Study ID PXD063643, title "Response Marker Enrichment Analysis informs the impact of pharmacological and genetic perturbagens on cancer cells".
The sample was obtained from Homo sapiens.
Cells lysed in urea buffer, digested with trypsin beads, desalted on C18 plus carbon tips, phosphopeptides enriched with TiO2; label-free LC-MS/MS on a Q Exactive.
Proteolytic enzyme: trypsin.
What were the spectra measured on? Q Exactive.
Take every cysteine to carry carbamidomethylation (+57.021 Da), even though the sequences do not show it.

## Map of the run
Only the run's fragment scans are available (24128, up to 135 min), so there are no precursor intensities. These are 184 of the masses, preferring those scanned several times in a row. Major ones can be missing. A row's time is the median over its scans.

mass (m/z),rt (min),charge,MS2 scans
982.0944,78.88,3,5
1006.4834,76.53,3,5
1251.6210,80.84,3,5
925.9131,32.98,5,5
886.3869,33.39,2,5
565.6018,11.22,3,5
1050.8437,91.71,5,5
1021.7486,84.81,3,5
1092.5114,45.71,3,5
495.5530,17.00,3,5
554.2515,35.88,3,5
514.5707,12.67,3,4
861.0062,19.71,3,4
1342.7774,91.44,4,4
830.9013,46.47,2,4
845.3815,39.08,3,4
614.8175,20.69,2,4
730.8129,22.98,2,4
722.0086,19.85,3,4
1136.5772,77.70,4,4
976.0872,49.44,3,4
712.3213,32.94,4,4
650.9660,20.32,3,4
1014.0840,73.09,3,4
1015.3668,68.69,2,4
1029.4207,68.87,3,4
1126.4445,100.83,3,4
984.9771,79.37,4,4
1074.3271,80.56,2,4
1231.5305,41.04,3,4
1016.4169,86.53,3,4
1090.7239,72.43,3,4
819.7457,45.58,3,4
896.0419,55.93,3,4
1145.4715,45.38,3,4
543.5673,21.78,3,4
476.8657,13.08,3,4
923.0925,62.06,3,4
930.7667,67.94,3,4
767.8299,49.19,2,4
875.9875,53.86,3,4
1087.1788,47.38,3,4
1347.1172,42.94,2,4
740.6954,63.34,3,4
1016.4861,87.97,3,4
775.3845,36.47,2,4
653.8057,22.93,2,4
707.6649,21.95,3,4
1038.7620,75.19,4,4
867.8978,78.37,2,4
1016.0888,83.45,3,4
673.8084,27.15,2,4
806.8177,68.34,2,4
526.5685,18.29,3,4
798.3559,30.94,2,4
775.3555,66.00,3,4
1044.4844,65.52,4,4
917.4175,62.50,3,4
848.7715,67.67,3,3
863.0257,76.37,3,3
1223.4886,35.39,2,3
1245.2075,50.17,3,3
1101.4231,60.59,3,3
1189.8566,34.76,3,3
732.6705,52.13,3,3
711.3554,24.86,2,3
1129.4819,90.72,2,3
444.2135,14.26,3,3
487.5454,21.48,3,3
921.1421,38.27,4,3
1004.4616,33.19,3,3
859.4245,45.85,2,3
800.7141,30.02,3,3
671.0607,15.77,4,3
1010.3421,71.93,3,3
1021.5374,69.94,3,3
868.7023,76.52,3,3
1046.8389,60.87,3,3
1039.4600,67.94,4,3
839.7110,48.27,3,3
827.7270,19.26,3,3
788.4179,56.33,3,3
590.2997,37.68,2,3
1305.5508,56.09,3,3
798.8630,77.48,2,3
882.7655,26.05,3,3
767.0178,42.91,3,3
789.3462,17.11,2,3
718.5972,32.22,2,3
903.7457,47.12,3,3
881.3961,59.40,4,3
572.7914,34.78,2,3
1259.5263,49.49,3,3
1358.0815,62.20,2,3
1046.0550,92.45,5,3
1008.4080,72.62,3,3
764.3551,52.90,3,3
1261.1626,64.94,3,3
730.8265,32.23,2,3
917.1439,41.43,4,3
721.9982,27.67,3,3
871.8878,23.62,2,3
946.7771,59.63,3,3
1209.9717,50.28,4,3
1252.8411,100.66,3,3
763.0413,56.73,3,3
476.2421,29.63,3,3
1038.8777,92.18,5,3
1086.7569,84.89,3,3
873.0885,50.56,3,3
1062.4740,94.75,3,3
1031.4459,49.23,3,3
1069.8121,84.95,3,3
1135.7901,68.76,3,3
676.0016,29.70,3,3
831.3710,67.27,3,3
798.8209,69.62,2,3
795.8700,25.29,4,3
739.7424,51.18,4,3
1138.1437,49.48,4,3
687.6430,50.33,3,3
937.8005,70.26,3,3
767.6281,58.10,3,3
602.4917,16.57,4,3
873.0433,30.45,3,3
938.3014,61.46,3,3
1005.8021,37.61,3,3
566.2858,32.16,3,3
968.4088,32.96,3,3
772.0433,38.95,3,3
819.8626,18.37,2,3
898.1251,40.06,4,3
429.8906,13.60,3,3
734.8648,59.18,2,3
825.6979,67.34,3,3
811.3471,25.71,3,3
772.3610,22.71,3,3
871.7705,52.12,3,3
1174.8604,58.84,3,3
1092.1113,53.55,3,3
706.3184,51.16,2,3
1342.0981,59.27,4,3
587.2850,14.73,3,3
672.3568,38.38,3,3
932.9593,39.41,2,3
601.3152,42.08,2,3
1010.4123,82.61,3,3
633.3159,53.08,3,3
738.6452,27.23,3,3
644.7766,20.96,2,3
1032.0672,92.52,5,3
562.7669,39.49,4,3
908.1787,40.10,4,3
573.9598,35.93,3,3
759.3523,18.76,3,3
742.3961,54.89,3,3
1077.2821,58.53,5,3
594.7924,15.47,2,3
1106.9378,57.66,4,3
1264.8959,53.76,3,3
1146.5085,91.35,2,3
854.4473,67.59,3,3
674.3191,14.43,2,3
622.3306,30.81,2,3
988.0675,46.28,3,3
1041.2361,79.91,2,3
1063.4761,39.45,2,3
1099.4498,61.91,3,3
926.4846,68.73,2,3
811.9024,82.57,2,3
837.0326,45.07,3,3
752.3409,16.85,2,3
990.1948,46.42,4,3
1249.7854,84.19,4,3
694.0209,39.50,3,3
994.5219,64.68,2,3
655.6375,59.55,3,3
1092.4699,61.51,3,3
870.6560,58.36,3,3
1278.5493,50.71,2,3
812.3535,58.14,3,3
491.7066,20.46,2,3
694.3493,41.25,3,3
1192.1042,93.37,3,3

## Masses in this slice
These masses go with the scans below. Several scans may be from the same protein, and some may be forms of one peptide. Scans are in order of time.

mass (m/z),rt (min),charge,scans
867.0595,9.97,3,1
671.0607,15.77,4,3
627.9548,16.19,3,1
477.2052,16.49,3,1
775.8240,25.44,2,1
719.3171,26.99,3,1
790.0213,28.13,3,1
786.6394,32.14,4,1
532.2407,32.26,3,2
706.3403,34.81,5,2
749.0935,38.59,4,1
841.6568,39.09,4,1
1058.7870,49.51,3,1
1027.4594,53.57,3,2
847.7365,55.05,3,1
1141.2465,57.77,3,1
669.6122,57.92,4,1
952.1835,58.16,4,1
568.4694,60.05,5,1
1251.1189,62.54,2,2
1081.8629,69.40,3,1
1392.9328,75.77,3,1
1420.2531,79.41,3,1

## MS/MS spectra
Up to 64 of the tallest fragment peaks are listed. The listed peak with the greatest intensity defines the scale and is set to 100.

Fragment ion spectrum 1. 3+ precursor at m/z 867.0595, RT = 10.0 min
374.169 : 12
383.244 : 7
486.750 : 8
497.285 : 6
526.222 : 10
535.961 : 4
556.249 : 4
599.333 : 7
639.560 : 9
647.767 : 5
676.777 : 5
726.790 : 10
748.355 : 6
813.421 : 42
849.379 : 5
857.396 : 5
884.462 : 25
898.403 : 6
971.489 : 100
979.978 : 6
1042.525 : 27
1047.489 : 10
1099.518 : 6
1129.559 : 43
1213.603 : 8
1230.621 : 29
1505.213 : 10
Interpreted peaks:
mz,ion
383.244,y3
497.285,y4
813.421,y7
884.462,y8
971.489,y9
1042.525,y10
1129.559,y11
1230.621,y12
374.169,b4
1213.603,y12-NH3
676.777,b13-NH3 2+
726.790,b14-H2O 2+
Putative peptide: ASNTST[+79.9663]PTKGNTETSASASQTNHVK
ID confidence: tentative, 45%
Also possible: ASNTSTPT[+79.9663]KGNTETSASASQTNHVK, speculative, 15%; ASNTS[+79.9663]TPTKGNTETSASASQTNHVK, speculative, 15%; ASNTSTPTKGNT[+79.9663]ETSASASQTNHVK, speculative, 10%

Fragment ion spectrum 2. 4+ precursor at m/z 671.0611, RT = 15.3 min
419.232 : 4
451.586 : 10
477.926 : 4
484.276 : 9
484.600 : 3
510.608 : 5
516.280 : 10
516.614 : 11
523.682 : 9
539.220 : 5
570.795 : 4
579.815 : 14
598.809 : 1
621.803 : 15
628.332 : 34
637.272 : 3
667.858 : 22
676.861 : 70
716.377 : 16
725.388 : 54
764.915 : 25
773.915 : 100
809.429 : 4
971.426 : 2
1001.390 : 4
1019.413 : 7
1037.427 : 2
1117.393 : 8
Interpreted peaks:
mz,ion
579.815,y10 2+
628.332,y11 2+
419.232,y11 3+
676.861,y12 2+
451.586,y12 3+
725.388,y13 2+
773.915,y14 2+
516.280,y14 3+
809.429,y15 2+
570.795,y10-H2O 2+
667.858,y12-H2O 2+
716.377,y13-H2O 2+
764.915,y14-H2O 2+
539.220,b6-H3PO4
523.682,b10-H2O 2+
1037.427,b11-H3PO4
1117.393,b11-H2O
516.614,y14 3+ isotope
Putative peptide: S[+79.9663]HSGTSPDNTAPPPPPPRPQPSHSR
ID confidence: tentative, 45%
Also possible: SHSGTS[+79.9663]PDNTAPPPPPPRPQPSHSR, speculative, 25%; SHS[+79.9663]GTSPDNTAPPPPPPRPQPSHSR, speculative, 10%; SHSGT[+79.9663]SPDNTAPPPPPPRPQPSHSR, speculative, 5%

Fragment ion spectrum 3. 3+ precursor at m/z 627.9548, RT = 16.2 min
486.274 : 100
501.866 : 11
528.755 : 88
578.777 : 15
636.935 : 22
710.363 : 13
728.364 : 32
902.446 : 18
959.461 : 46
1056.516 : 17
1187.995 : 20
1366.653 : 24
Interpreted peaks:
mz,ion
486.274,y4
902.446,y9
959.461,y10
1056.516,y11
528.755,y11 2+
728.364,b8-H3PO4
Putative peptide: ASKFS[+79.9663]PGAPGGSGSQPNQK
ID confidence: tentative, 50%
Also possible: AS[+79.9663]KFSPGAPGGSGSQPNQK, speculative, 10%

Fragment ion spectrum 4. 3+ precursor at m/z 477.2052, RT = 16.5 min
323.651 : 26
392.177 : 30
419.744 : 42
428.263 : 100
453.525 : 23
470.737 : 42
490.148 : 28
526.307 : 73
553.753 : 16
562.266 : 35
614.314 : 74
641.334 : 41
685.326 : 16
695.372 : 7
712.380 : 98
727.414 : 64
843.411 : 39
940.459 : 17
Interpreted peaks:
mz,ion
526.307,y4
641.334,y5
712.380,y6
843.411,y7
940.459,y8
470.737,y8 2+
453.525,y11 3+
490.148,b4
562.266,y10-H3PO4 2+
Putative peptide: AHS[+79.9663]NPMADHTLR
ID confidence: firm, 99%

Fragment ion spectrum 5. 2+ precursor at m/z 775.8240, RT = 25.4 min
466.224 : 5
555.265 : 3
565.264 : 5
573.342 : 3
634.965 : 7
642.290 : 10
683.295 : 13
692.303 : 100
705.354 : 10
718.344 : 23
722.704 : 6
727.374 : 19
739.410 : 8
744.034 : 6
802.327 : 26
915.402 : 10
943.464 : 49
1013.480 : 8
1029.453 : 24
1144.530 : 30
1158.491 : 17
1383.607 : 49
Interpreted peaks:
mz,ion
555.265,y4
642.290,y5
802.327,y6
915.402,y7
1029.453,y8
1158.491,y9
Putative peptide: PS[+79.9663]KENLCSTFCK
ID confidence: firm, 99%

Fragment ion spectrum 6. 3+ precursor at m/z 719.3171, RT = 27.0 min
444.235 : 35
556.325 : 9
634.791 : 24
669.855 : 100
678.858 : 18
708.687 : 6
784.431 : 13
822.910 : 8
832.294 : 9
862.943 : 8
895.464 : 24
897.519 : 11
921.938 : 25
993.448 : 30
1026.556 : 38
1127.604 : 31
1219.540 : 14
Interpreted peaks:
mz,ion
556.325,y5
784.431,y7
897.519,y8
1026.556,y9
1127.604,y10
822.910,y15 2+
669.855,y12-NH3 2+
921.938,y17-H3PO4 2+
832.294,b8-H3PO4
Putative peptide: SQS[+79.9663]ESSDEVTELDLSHGKK
ID confidence: fair, 65%
Also possible: SQSES[+79.9663]SDEVTELDLSHGKK, speculative, 5%; S[+79.9663]QSESSDEVTELDLSHGKK, speculative, 5%; SQSESS[+79.9663]DEVTELDLSHGKK, speculative, 5%

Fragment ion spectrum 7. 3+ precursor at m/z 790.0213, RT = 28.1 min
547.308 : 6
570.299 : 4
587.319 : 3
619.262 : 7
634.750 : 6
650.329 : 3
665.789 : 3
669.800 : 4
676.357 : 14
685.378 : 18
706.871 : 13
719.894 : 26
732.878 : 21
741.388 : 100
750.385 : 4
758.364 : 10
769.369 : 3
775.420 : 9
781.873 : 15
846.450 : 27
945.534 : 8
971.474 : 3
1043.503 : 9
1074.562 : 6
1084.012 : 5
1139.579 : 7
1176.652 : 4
Interpreted peaks:
mz,ion
547.308,y5
676.357,y6
775.420,y7
846.450,y8
945.534,y9
1074.562,y10
619.262,b6
Putative peptide: NASMNTQHGT[+79.9663]ATEVAVETTTPK
ID confidence: speculative, 30%
Also possible: NAS[+79.9663]MNTQHGTATEVAVETTTPK, speculative, 25%; NASMNT[+79.9663]QHGTATEVAVETTTPK, speculative, 20%; NASMNTQHGTAT[+79.9663]EVAVETTTPK, speculative, 15%

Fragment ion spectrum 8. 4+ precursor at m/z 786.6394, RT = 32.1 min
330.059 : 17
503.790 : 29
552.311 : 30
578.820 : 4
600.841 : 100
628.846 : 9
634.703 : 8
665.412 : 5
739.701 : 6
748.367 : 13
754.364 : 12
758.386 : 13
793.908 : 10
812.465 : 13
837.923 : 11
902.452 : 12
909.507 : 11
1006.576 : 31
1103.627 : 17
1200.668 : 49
Interpreted peaks:
mz,ion
812.465,y7
909.507,y8
1006.576,y9
503.790,y9 2+
1103.627,y10
552.311,y10 2+
1200.668,y11
600.841,y11 2+
758.386,y14 2+
793.908,y15 2+
578.820,b11-H3PO4 2+
Putative peptide: TKSKGS[+79.9663]LEITESQSADAEPPPPPKPDLSR with an M+1 precursor
ID confidence: speculative, 20%
Also possible: TKS[+79.9663]KGSLEITESQSADAEPPPPPKPDLSR with an M+1 precursor, speculative, 20%; T[+79.9663]KSKGSLEITESQSADAEPPPPPKPDLSR with an M+1 precursor, speculative, 15%; TKSKGSLEITES[+79.9663]QSADAEPPPPPKPDLSR with an M+1 precursor, speculative, 15%

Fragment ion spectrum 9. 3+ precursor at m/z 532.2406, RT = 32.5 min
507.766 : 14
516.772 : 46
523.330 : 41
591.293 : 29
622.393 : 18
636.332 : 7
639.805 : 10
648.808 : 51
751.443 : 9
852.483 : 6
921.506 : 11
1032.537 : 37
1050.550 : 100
Interpreted peaks:
mz,ion
523.330,y4
622.393,y5
751.443,y6
852.483,y7
921.506,y8-H3PO4
1050.550,y9-H3PO4
591.293,y10-H3PO4 2+
648.808,y11-H3PO4 2+
Putative peptide: TVDMES[+79.9663]TEVFTKK
ID confidence: good, 90%
Also possible: TVDMEST[+79.9663]EVFTKK, speculative, 5%

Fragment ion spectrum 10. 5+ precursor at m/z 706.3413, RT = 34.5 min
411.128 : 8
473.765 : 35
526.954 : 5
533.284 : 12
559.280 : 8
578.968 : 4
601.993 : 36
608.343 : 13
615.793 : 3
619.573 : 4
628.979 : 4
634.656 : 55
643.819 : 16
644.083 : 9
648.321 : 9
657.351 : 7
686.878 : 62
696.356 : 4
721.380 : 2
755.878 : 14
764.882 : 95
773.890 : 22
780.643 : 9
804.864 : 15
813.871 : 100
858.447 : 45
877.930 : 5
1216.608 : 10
Interpreted peaks:
mz,ion
533.284,y4
648.321,y5
858.447,y7
696.356,y11 2+
559.280,y13 3+
634.656,y15 3+
615.793,b10 2+
813.871,b14 2+
764.882,b14-H3PO4 2+
804.864,b14-H2O 2+
877.930,b16-H3PO4 2+
Putative peptide: SRS[+79.9663]PITTNHRPSPDPEQRPLRS[+79.9663]PLDNMIR
ID confidence: tentative, 50%
Also possible: SRSPITTNHRPS[+79.9663]PDPEQRPLRS[+79.9663]PLDNMIR, speculative, 15%; S[+79.9663]RSPITTNHRPSPDPEQRPLRS[+79.9663]PLDNMIR, speculative, 10%; SRSPIT[+79.9663]TNHRPSPDPEQRPLRS[+79.9663]PLDNMIR, speculative, 5%

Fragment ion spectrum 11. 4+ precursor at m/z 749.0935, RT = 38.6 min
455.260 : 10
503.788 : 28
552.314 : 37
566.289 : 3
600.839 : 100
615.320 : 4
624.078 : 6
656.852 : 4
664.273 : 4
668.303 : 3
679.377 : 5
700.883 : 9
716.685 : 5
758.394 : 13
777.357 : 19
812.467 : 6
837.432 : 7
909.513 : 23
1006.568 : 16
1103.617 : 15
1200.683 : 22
Interpreted peaks:
mz,ion
812.467,y7
909.513,y8
455.260,y8 2+
1006.568,y9
503.788,y9 2+
1103.617,y10
552.314,y10 2+
1200.683,y11
600.839,y11 2+
700.883,y13 2+
758.394,y14 2+
837.432,y16 2+
656.852,y12-NH3 2+
664.273,b6-H3PO4
777.357,b7-H3PO4
Putative peptide: S[+79.9663]KGS[+79.9663]LEITESQSADAEPPPPPKPDLSR
ID confidence: fair, 80%

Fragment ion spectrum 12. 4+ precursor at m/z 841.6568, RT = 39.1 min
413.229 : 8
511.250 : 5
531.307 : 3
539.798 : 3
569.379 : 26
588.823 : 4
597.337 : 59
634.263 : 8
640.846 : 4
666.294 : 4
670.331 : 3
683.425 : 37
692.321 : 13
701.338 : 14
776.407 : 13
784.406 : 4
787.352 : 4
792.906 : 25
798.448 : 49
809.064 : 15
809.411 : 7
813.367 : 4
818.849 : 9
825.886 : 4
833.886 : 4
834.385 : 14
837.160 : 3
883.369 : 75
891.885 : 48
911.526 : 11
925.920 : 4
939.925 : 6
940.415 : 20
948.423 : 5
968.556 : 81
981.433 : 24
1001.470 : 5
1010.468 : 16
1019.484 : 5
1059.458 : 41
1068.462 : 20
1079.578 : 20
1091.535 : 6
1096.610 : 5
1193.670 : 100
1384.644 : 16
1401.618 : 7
Interpreted peaks:
mz,ion
569.379,y5
683.425,y6
798.448,y7
911.526,y8
968.556,y9
1096.610,y10
1193.670,y11
597.337,y11 2+
640.846,y12 2+
413.229,b3
891.885,b16 2+
948.423,b17 2+
666.294,b18 3+
1079.578,y10-NH3
539.798,y10-H2O 2+
588.823,y11-NH3 2+
1091.535,b10-NH3
701.338,b13-H3PO4 2+
818.849,b15-NH3 2+
883.369,b16-NH3 2+
939.925,b17-NH3 2+
837.160,p-H2O 4+
511.250,internal-PQGLD
Putative peptide: QRQPPGTQQSHSS[+79.9663]PGEITSSPQGLDNPALLR
ID confidence: tentative, 55%
Also possible: QRQPPGTQQSHS[+79.9663]SPGEITSSPQGLDNPALLR, speculative, 15%; QRQPPGTQQS[+79.9663]HSSPGEITSSPQGLDNPALLR, speculative, 10%; QRQPPGT[+79.9663]QQSHSSPGEITSSPQGLDNPALLR, speculative, 5%

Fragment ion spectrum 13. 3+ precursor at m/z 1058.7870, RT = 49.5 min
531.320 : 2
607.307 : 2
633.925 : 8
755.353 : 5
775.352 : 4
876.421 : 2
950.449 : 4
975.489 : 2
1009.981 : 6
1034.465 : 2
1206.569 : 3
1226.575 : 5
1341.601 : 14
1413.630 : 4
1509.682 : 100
Interpreted peaks:
mz,ion
950.449,y8
1226.575,y10
1341.601,y11
1509.682,y13
755.353,y13 2+
Putative peptide: KSSS[+79.9663]GSSDSKESMSTVPADFETDESVLMR
ID confidence: speculative, 5%
Also possible: KS[+79.9663]SSGSSDSKESMSTVPADFETDESVLMR, speculative, 5%; KSS[+79.9663]SGSSDSKESMSTVPADFETDESVLMR, speculative, 5%; KSSSGS[+79.9663]SDSKESMSTVPADFETDESVLMR, speculative, 5%

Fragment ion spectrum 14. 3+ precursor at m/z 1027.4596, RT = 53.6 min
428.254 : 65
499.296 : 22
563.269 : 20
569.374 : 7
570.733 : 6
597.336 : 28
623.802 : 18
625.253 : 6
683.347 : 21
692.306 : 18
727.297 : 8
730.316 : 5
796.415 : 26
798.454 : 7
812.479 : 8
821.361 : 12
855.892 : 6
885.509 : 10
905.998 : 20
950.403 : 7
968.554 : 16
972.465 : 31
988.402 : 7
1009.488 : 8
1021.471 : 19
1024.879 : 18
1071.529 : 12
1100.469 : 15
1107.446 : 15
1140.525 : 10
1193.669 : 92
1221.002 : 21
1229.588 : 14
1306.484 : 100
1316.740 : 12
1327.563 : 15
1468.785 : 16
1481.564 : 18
Interpreted peaks:
mz,ion
428.254,y4
499.296,y5
796.415,y8
1327.563,y13
972.465,b9
1071.529,b10
1009.488,y11-H3PO4
1229.588,y13-H3PO4
1021.471,p-H2O 3+
Putative peptide: LIDLEDSADVGDQPGEVGYSGS[+79.9663]PAEAPPSK
ID confidence: tentative, 50%
Also possible: LIDLEDSADVGDQPGEVGYS[+79.9663]GSPAEAPPSK, speculative, 10%

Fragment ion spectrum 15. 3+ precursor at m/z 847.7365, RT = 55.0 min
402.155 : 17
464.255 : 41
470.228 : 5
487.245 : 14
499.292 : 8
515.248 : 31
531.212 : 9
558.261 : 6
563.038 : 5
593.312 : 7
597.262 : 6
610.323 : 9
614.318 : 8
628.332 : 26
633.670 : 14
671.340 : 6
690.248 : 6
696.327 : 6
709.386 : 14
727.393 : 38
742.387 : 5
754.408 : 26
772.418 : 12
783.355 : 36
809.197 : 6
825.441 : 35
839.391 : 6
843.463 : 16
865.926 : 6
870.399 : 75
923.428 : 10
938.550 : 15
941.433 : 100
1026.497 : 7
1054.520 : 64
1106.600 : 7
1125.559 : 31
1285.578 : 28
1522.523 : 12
Interpreted peaks:
mz,ion
597.262,y5
696.327,y6
783.355,y7
870.399,y8
941.433,y9
1054.520,y10
1125.559,y11
1285.578,y12
402.155,b4
515.248,b5
628.332,b6
727.393,b7
499.292,y5-H3PO4
772.418,y8-H3PO4
843.463,y9-H3PO4
923.428,y9-H2O
610.323,b6-H2O
709.386,b7-H2O
Putative peptide: TDQGILVTNQDACALASSVSS[+79.9663]PVK
ID confidence: fair, 75%
Also possible: TDQGILVTNQDACALASSVS[+79.9663]SPVK, speculative, 20%

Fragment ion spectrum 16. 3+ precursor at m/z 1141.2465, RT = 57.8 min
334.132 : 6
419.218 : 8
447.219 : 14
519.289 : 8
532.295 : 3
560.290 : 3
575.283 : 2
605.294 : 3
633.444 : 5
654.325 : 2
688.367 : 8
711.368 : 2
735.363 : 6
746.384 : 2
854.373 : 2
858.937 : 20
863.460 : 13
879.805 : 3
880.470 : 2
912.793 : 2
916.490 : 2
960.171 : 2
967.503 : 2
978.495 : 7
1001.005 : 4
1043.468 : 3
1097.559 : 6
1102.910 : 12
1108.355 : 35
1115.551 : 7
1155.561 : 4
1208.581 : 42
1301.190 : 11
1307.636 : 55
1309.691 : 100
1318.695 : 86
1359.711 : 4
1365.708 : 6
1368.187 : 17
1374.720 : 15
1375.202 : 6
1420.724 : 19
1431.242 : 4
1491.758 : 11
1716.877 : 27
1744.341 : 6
Interpreted peaks:
mz,ion
519.289,y5
735.363,y7
863.460,y8
978.495,y9
1208.581,y11
1307.636,y12
654.325,y12 2+
1420.724,y13
1491.758,y14
746.384,y14 2+
1716.877,y16
858.937,y16 2+
447.219,b4
688.367,b6
1001.005,y19-H3PO4 2+
1318.695,y25-H3PO4 2+
Putative peptide: LDAFLQPLSKPLS[+79.9663]SQPQAIVTEDKTDISSGR
ID confidence: tentative, 45%
Also possible: LDAFLQPLSKPLSS[+79.9663]QPQAIVTEDKTDISSGR, speculative, 35%; LDAFLQPLS[+79.9663]KPLSSQPQAIVTEDKTDISSGR, speculative, 10%

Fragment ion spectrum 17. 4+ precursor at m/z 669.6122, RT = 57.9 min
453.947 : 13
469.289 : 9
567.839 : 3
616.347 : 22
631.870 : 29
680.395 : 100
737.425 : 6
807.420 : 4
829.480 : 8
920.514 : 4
Interpreted peaks:
mz,ion
469.289,y9 2+
631.870,y12 2+
680.395,y13 2+
829.480,y16 2+
807.420,b8-H3PO4
920.514,b9-H3PO4
Putative peptide: S[+79.9663]LPLGVEELGQLPPVEGPGGRPLRK
ID confidence: tentative, 60%

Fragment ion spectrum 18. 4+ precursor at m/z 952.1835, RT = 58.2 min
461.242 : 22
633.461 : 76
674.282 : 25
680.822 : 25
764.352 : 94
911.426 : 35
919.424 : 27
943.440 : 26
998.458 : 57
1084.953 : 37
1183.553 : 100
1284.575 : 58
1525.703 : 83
Interpreted peaks:
mz,ion
461.242,y5
764.352,y8
911.426,y9
998.458,y10
1183.553,y12
1284.575,y13
1525.703,y15
Putative peptide: STST[+79.9663]PNVHM[+15.9949]VSTTAPMDSNLIQLTGQSFSTDAAGSR
ID confidence: speculative, 20%
Also possible: S[+79.9663]TSTPNVHM[+15.9949]VSTTAPMDSNLIQLTGQSFSTDAAGSR, speculative, 10%; STS[+79.9663]TPNVHM[+15.9949]VSTTAPMDSNLIQLTGQSFSTDAAGSR, speculative, 5%; STSTPNVHM[+15.9949]VS[+79.9663]TTAPMDSNLIQLTGQSFSTDAAGSR, speculative, 5%

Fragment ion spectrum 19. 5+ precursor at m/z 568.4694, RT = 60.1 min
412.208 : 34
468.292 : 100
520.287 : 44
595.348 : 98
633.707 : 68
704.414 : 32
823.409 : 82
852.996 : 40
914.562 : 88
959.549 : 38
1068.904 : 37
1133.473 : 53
Interpreted peaks: no assignments
Putative peptide: none found

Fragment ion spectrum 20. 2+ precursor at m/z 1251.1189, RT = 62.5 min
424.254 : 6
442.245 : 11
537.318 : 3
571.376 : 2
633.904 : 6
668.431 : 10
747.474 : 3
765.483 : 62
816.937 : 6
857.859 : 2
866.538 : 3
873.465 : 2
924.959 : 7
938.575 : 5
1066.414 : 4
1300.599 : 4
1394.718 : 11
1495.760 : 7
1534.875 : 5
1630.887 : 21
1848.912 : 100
Interpreted peaks:
mz,ion
571.376,y5
668.431,y6
765.483,y7
866.538,y8
747.474,y7-H2O
1848.912,y17-H3PO4
924.959,y17-H3PO4 2+
424.254,b5-H2O
Putative peptide: ASLVALPEQTAS[+79.9663]EEETPPPLLTK
ID confidence: speculative, 35%
Also possible: ASLVALPEQT[+79.9663]ASEEETPPPLLTK, speculative, 20%

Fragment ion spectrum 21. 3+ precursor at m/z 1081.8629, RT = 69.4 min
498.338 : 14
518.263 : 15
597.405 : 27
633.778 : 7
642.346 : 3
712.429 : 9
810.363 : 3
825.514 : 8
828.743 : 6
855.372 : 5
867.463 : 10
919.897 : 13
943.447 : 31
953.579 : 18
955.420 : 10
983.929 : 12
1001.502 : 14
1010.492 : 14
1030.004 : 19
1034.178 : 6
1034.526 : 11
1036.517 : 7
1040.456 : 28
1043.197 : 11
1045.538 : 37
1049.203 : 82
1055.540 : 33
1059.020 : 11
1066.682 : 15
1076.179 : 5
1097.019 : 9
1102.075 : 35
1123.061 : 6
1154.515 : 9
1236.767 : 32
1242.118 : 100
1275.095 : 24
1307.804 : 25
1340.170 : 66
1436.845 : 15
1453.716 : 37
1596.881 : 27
Interpreted peaks:
mz,ion
498.338,y4
597.405,y5
712.429,y6
825.514,y7
953.579,y8
1066.682,y9
1236.767,y11
1307.804,y12
1436.845,y13
1596.881,y14
867.463,y15 2+
1045.538,y19 2+
1102.075,y20 2+
1154.515,b10
1036.517,y19-H2O 2+
943.447,b9-H3PO4
855.372,b16-H3PO4 2+
919.897,b17-H3PO4 2+
955.420,b18-H3PO4 2+
983.929,b19-H3PO4 2+
1040.456,b20-H3PO4 2+
1097.019,b21-H3PO4 2+
1275.095,b24-H3PO4 2+
1049.203,p-H3PO4 3+
1076.179,p-NH3 3+
Putative peptide: RVSSSS[+79.9663]ELDLPSGDHCEAGLLQLDVPLLR
ID confidence: speculative, 25%
Also possible: RVSS[+79.9663]SSELDLPSGDHCEAGLLQLDVPLLR, speculative, 25%; RVSSS[+79.9663]SELDLPSGDHCEAGLLQLDVPLLR, speculative, 25%; RVS[+79.9663]SSSELDLPSGDHCEAGLLQLDVPLLR, speculative, 25%

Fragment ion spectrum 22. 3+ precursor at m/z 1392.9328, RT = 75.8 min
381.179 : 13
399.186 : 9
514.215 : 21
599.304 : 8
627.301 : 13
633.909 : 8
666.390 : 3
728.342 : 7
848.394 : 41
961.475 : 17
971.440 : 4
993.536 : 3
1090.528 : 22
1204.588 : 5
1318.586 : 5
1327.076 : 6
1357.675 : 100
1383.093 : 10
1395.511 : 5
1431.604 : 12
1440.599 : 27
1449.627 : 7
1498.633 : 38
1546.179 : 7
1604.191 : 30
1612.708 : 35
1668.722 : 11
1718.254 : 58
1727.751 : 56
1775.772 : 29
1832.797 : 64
Interpreted peaks:
mz,ion
848.394,y7
961.475,y8
1090.528,y9
1357.675,y12
1775.772,y30 2+
399.186,b4
514.215,b5
627.301,b6
728.342,b7
971.440,b9
1327.076,b23 2+
1431.604,y24-NH3 2+
381.179,b4-H2O
599.304,a6
Putative peptide: DPSVDITQDLVDESEEERFDDMSS[+79.9663]PGLELPSCELSR
ID confidence: tentative, 60%
Also possible: DPSVDITQDLVDES[+79.9663]EEERFDDMSSPGLELPSCELSR, speculative, 15%; DPSVDITQDLVDESEEERFDDMS[+79.9663]SPGLELPSCELSR, speculative, 10%

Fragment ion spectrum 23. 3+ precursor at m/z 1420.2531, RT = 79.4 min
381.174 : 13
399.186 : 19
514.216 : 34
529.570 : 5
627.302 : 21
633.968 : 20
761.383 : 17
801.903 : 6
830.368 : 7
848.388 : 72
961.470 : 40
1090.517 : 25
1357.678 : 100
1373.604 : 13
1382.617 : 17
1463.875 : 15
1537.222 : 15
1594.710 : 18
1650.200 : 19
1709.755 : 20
Interpreted peaks:
mz,ion
848.388,y7
961.470,y8
1090.517,y9
1357.678,y12
399.186,b4
514.216,b5
627.302,b6
830.368,y7-H2O
381.174,b4-H2O
Putative peptide: DPSVDITQDLVDES[+79.9663]EEERFDDMSS[+79.9663]PGLELPSCELSR with an M+2 precursor
ID confidence: speculative, 25%
Also possible: DPSVDITQDLVDESEEERFDDMS[+79.9663]S[+79.9663]PGLELPSCELSR with an M+2 precursor, speculative, 10%; DPSVDIT[+79.9663]QDLVDESEEERFDDMSS[+79.9663]PGLELPSCELSR with an M+2 precursor, speculative, 10%

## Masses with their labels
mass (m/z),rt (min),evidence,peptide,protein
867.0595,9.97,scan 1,ASNTST[+79.9663]PTKGNTETSASASQTNHVK (site uncertain),CDK13
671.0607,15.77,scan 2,S[+79.9663]HSGTSPDNTAPPPPPPRPQPSHSR (site uncertain),REPS1
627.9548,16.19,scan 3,ASKFS[+79.9663]PGAPGGSGSQPNQK (uncertain),"ZYX, if the peptide is right"
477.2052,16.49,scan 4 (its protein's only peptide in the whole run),AHS[+79.9663]NPMADHTLR,METTL1 (rests on one peptide)
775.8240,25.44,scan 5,PS[+79.9663]KENLCSTFCK,"CSN1S2 of Bos taurus, a contaminant"
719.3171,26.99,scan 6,SQS[+79.9663]ESSDEVTELDLSHGKK (site uncertain),C2CD5
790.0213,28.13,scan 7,NASMNTQHGT[+79.9663]ATEVAVETTTPK (site uncertain),BAZ1B
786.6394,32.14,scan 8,TKSKGS[+79.9663]LEITESQSADAEPPPPPKPDLSR with an M+1 precursor (only a guess),"ZDHHC5, if the peptide is right"
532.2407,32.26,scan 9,TVDMES[+79.9663]TEVFTKK (site uncertain),"CSN1S2 of Bos taurus, a contaminant"
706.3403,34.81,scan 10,SRS[+79.9663]PITTNHRPSPDPEQRPLRS[+79.9663]PLDNMIR (uncertain),"ETV6, if the peptide is right"
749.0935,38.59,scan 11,S[+79.9663]KGS[+79.9663]LEITESQSADAEPPPPPKPDLSR (uncertain),"ZDHHC5, if the peptide is right"
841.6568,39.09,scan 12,QRQPPGTQQSHSS[+79.9663]PGEITSSPQGLDNPALLR (site uncertain),DDI2
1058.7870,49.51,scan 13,KSSS[+79.9663]GSSDSKESMSTVPADFETDESVLMR (only a guess),"SLBP, if the peptide is right"
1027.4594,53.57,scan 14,LIDLEDSADVGDQPGEVGYSGS[+79.9663]PAEAPPSK (only a guess),"REPS1, if the peptide is right"
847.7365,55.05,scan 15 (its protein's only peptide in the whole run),TDQGILVTNQDACALASSVSS[+79.9663]PVK (site uncertain),MGA (rests on one peptide)
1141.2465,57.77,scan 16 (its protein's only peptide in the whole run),LDAFLQPLSKPLS[+79.9663]SQPQAIVTEDKTDISSGR (site uncertain),MLH1 (rests on one peptide)
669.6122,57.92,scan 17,S[+79.9663]LPLGVEELGQLPPVEGPGGRPLRK (uncertain),"RGS14, if the peptide is right"
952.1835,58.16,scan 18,STST[+79.9663]PNVHM[+15.9949]VSTTAPMDSNLIQLTGQSFSTDAAGSR (only a guess),"ARAF, if the peptide is right"
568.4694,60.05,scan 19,unknown,-
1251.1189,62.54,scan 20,ASLVALPEQTAS[+79.9663]EEETPPPLLTK (only a guess),"ACIN1, if the peptide is right"
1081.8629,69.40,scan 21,RVSSSS[+79.9663]ELDLPSGDHCEAGLLQLDVPLLR (site uncertain),MYO18A
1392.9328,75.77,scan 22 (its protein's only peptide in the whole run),DPSVDITQDLVDESEEERFDDMSS[+79.9663]PGLELPSCELSR (site uncertain),PPP4R3A (rests on one peptide)
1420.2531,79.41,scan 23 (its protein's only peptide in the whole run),DPSVDITQDLVDES[+79.9663]EEERFDDMSS[+79.9663]PGLELPSCELSR with an M+2 precursor (only a guess),"PPP4R3A, if the peptide is right (rests on one peptide)"

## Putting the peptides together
- Scans 5 and 9: 2 peptides of Alpha-S2-casein (CSN1S2, P02663, Bos taurus), a common contaminant. These scans cover residues 45-56 and 153-165 of its 222 residues.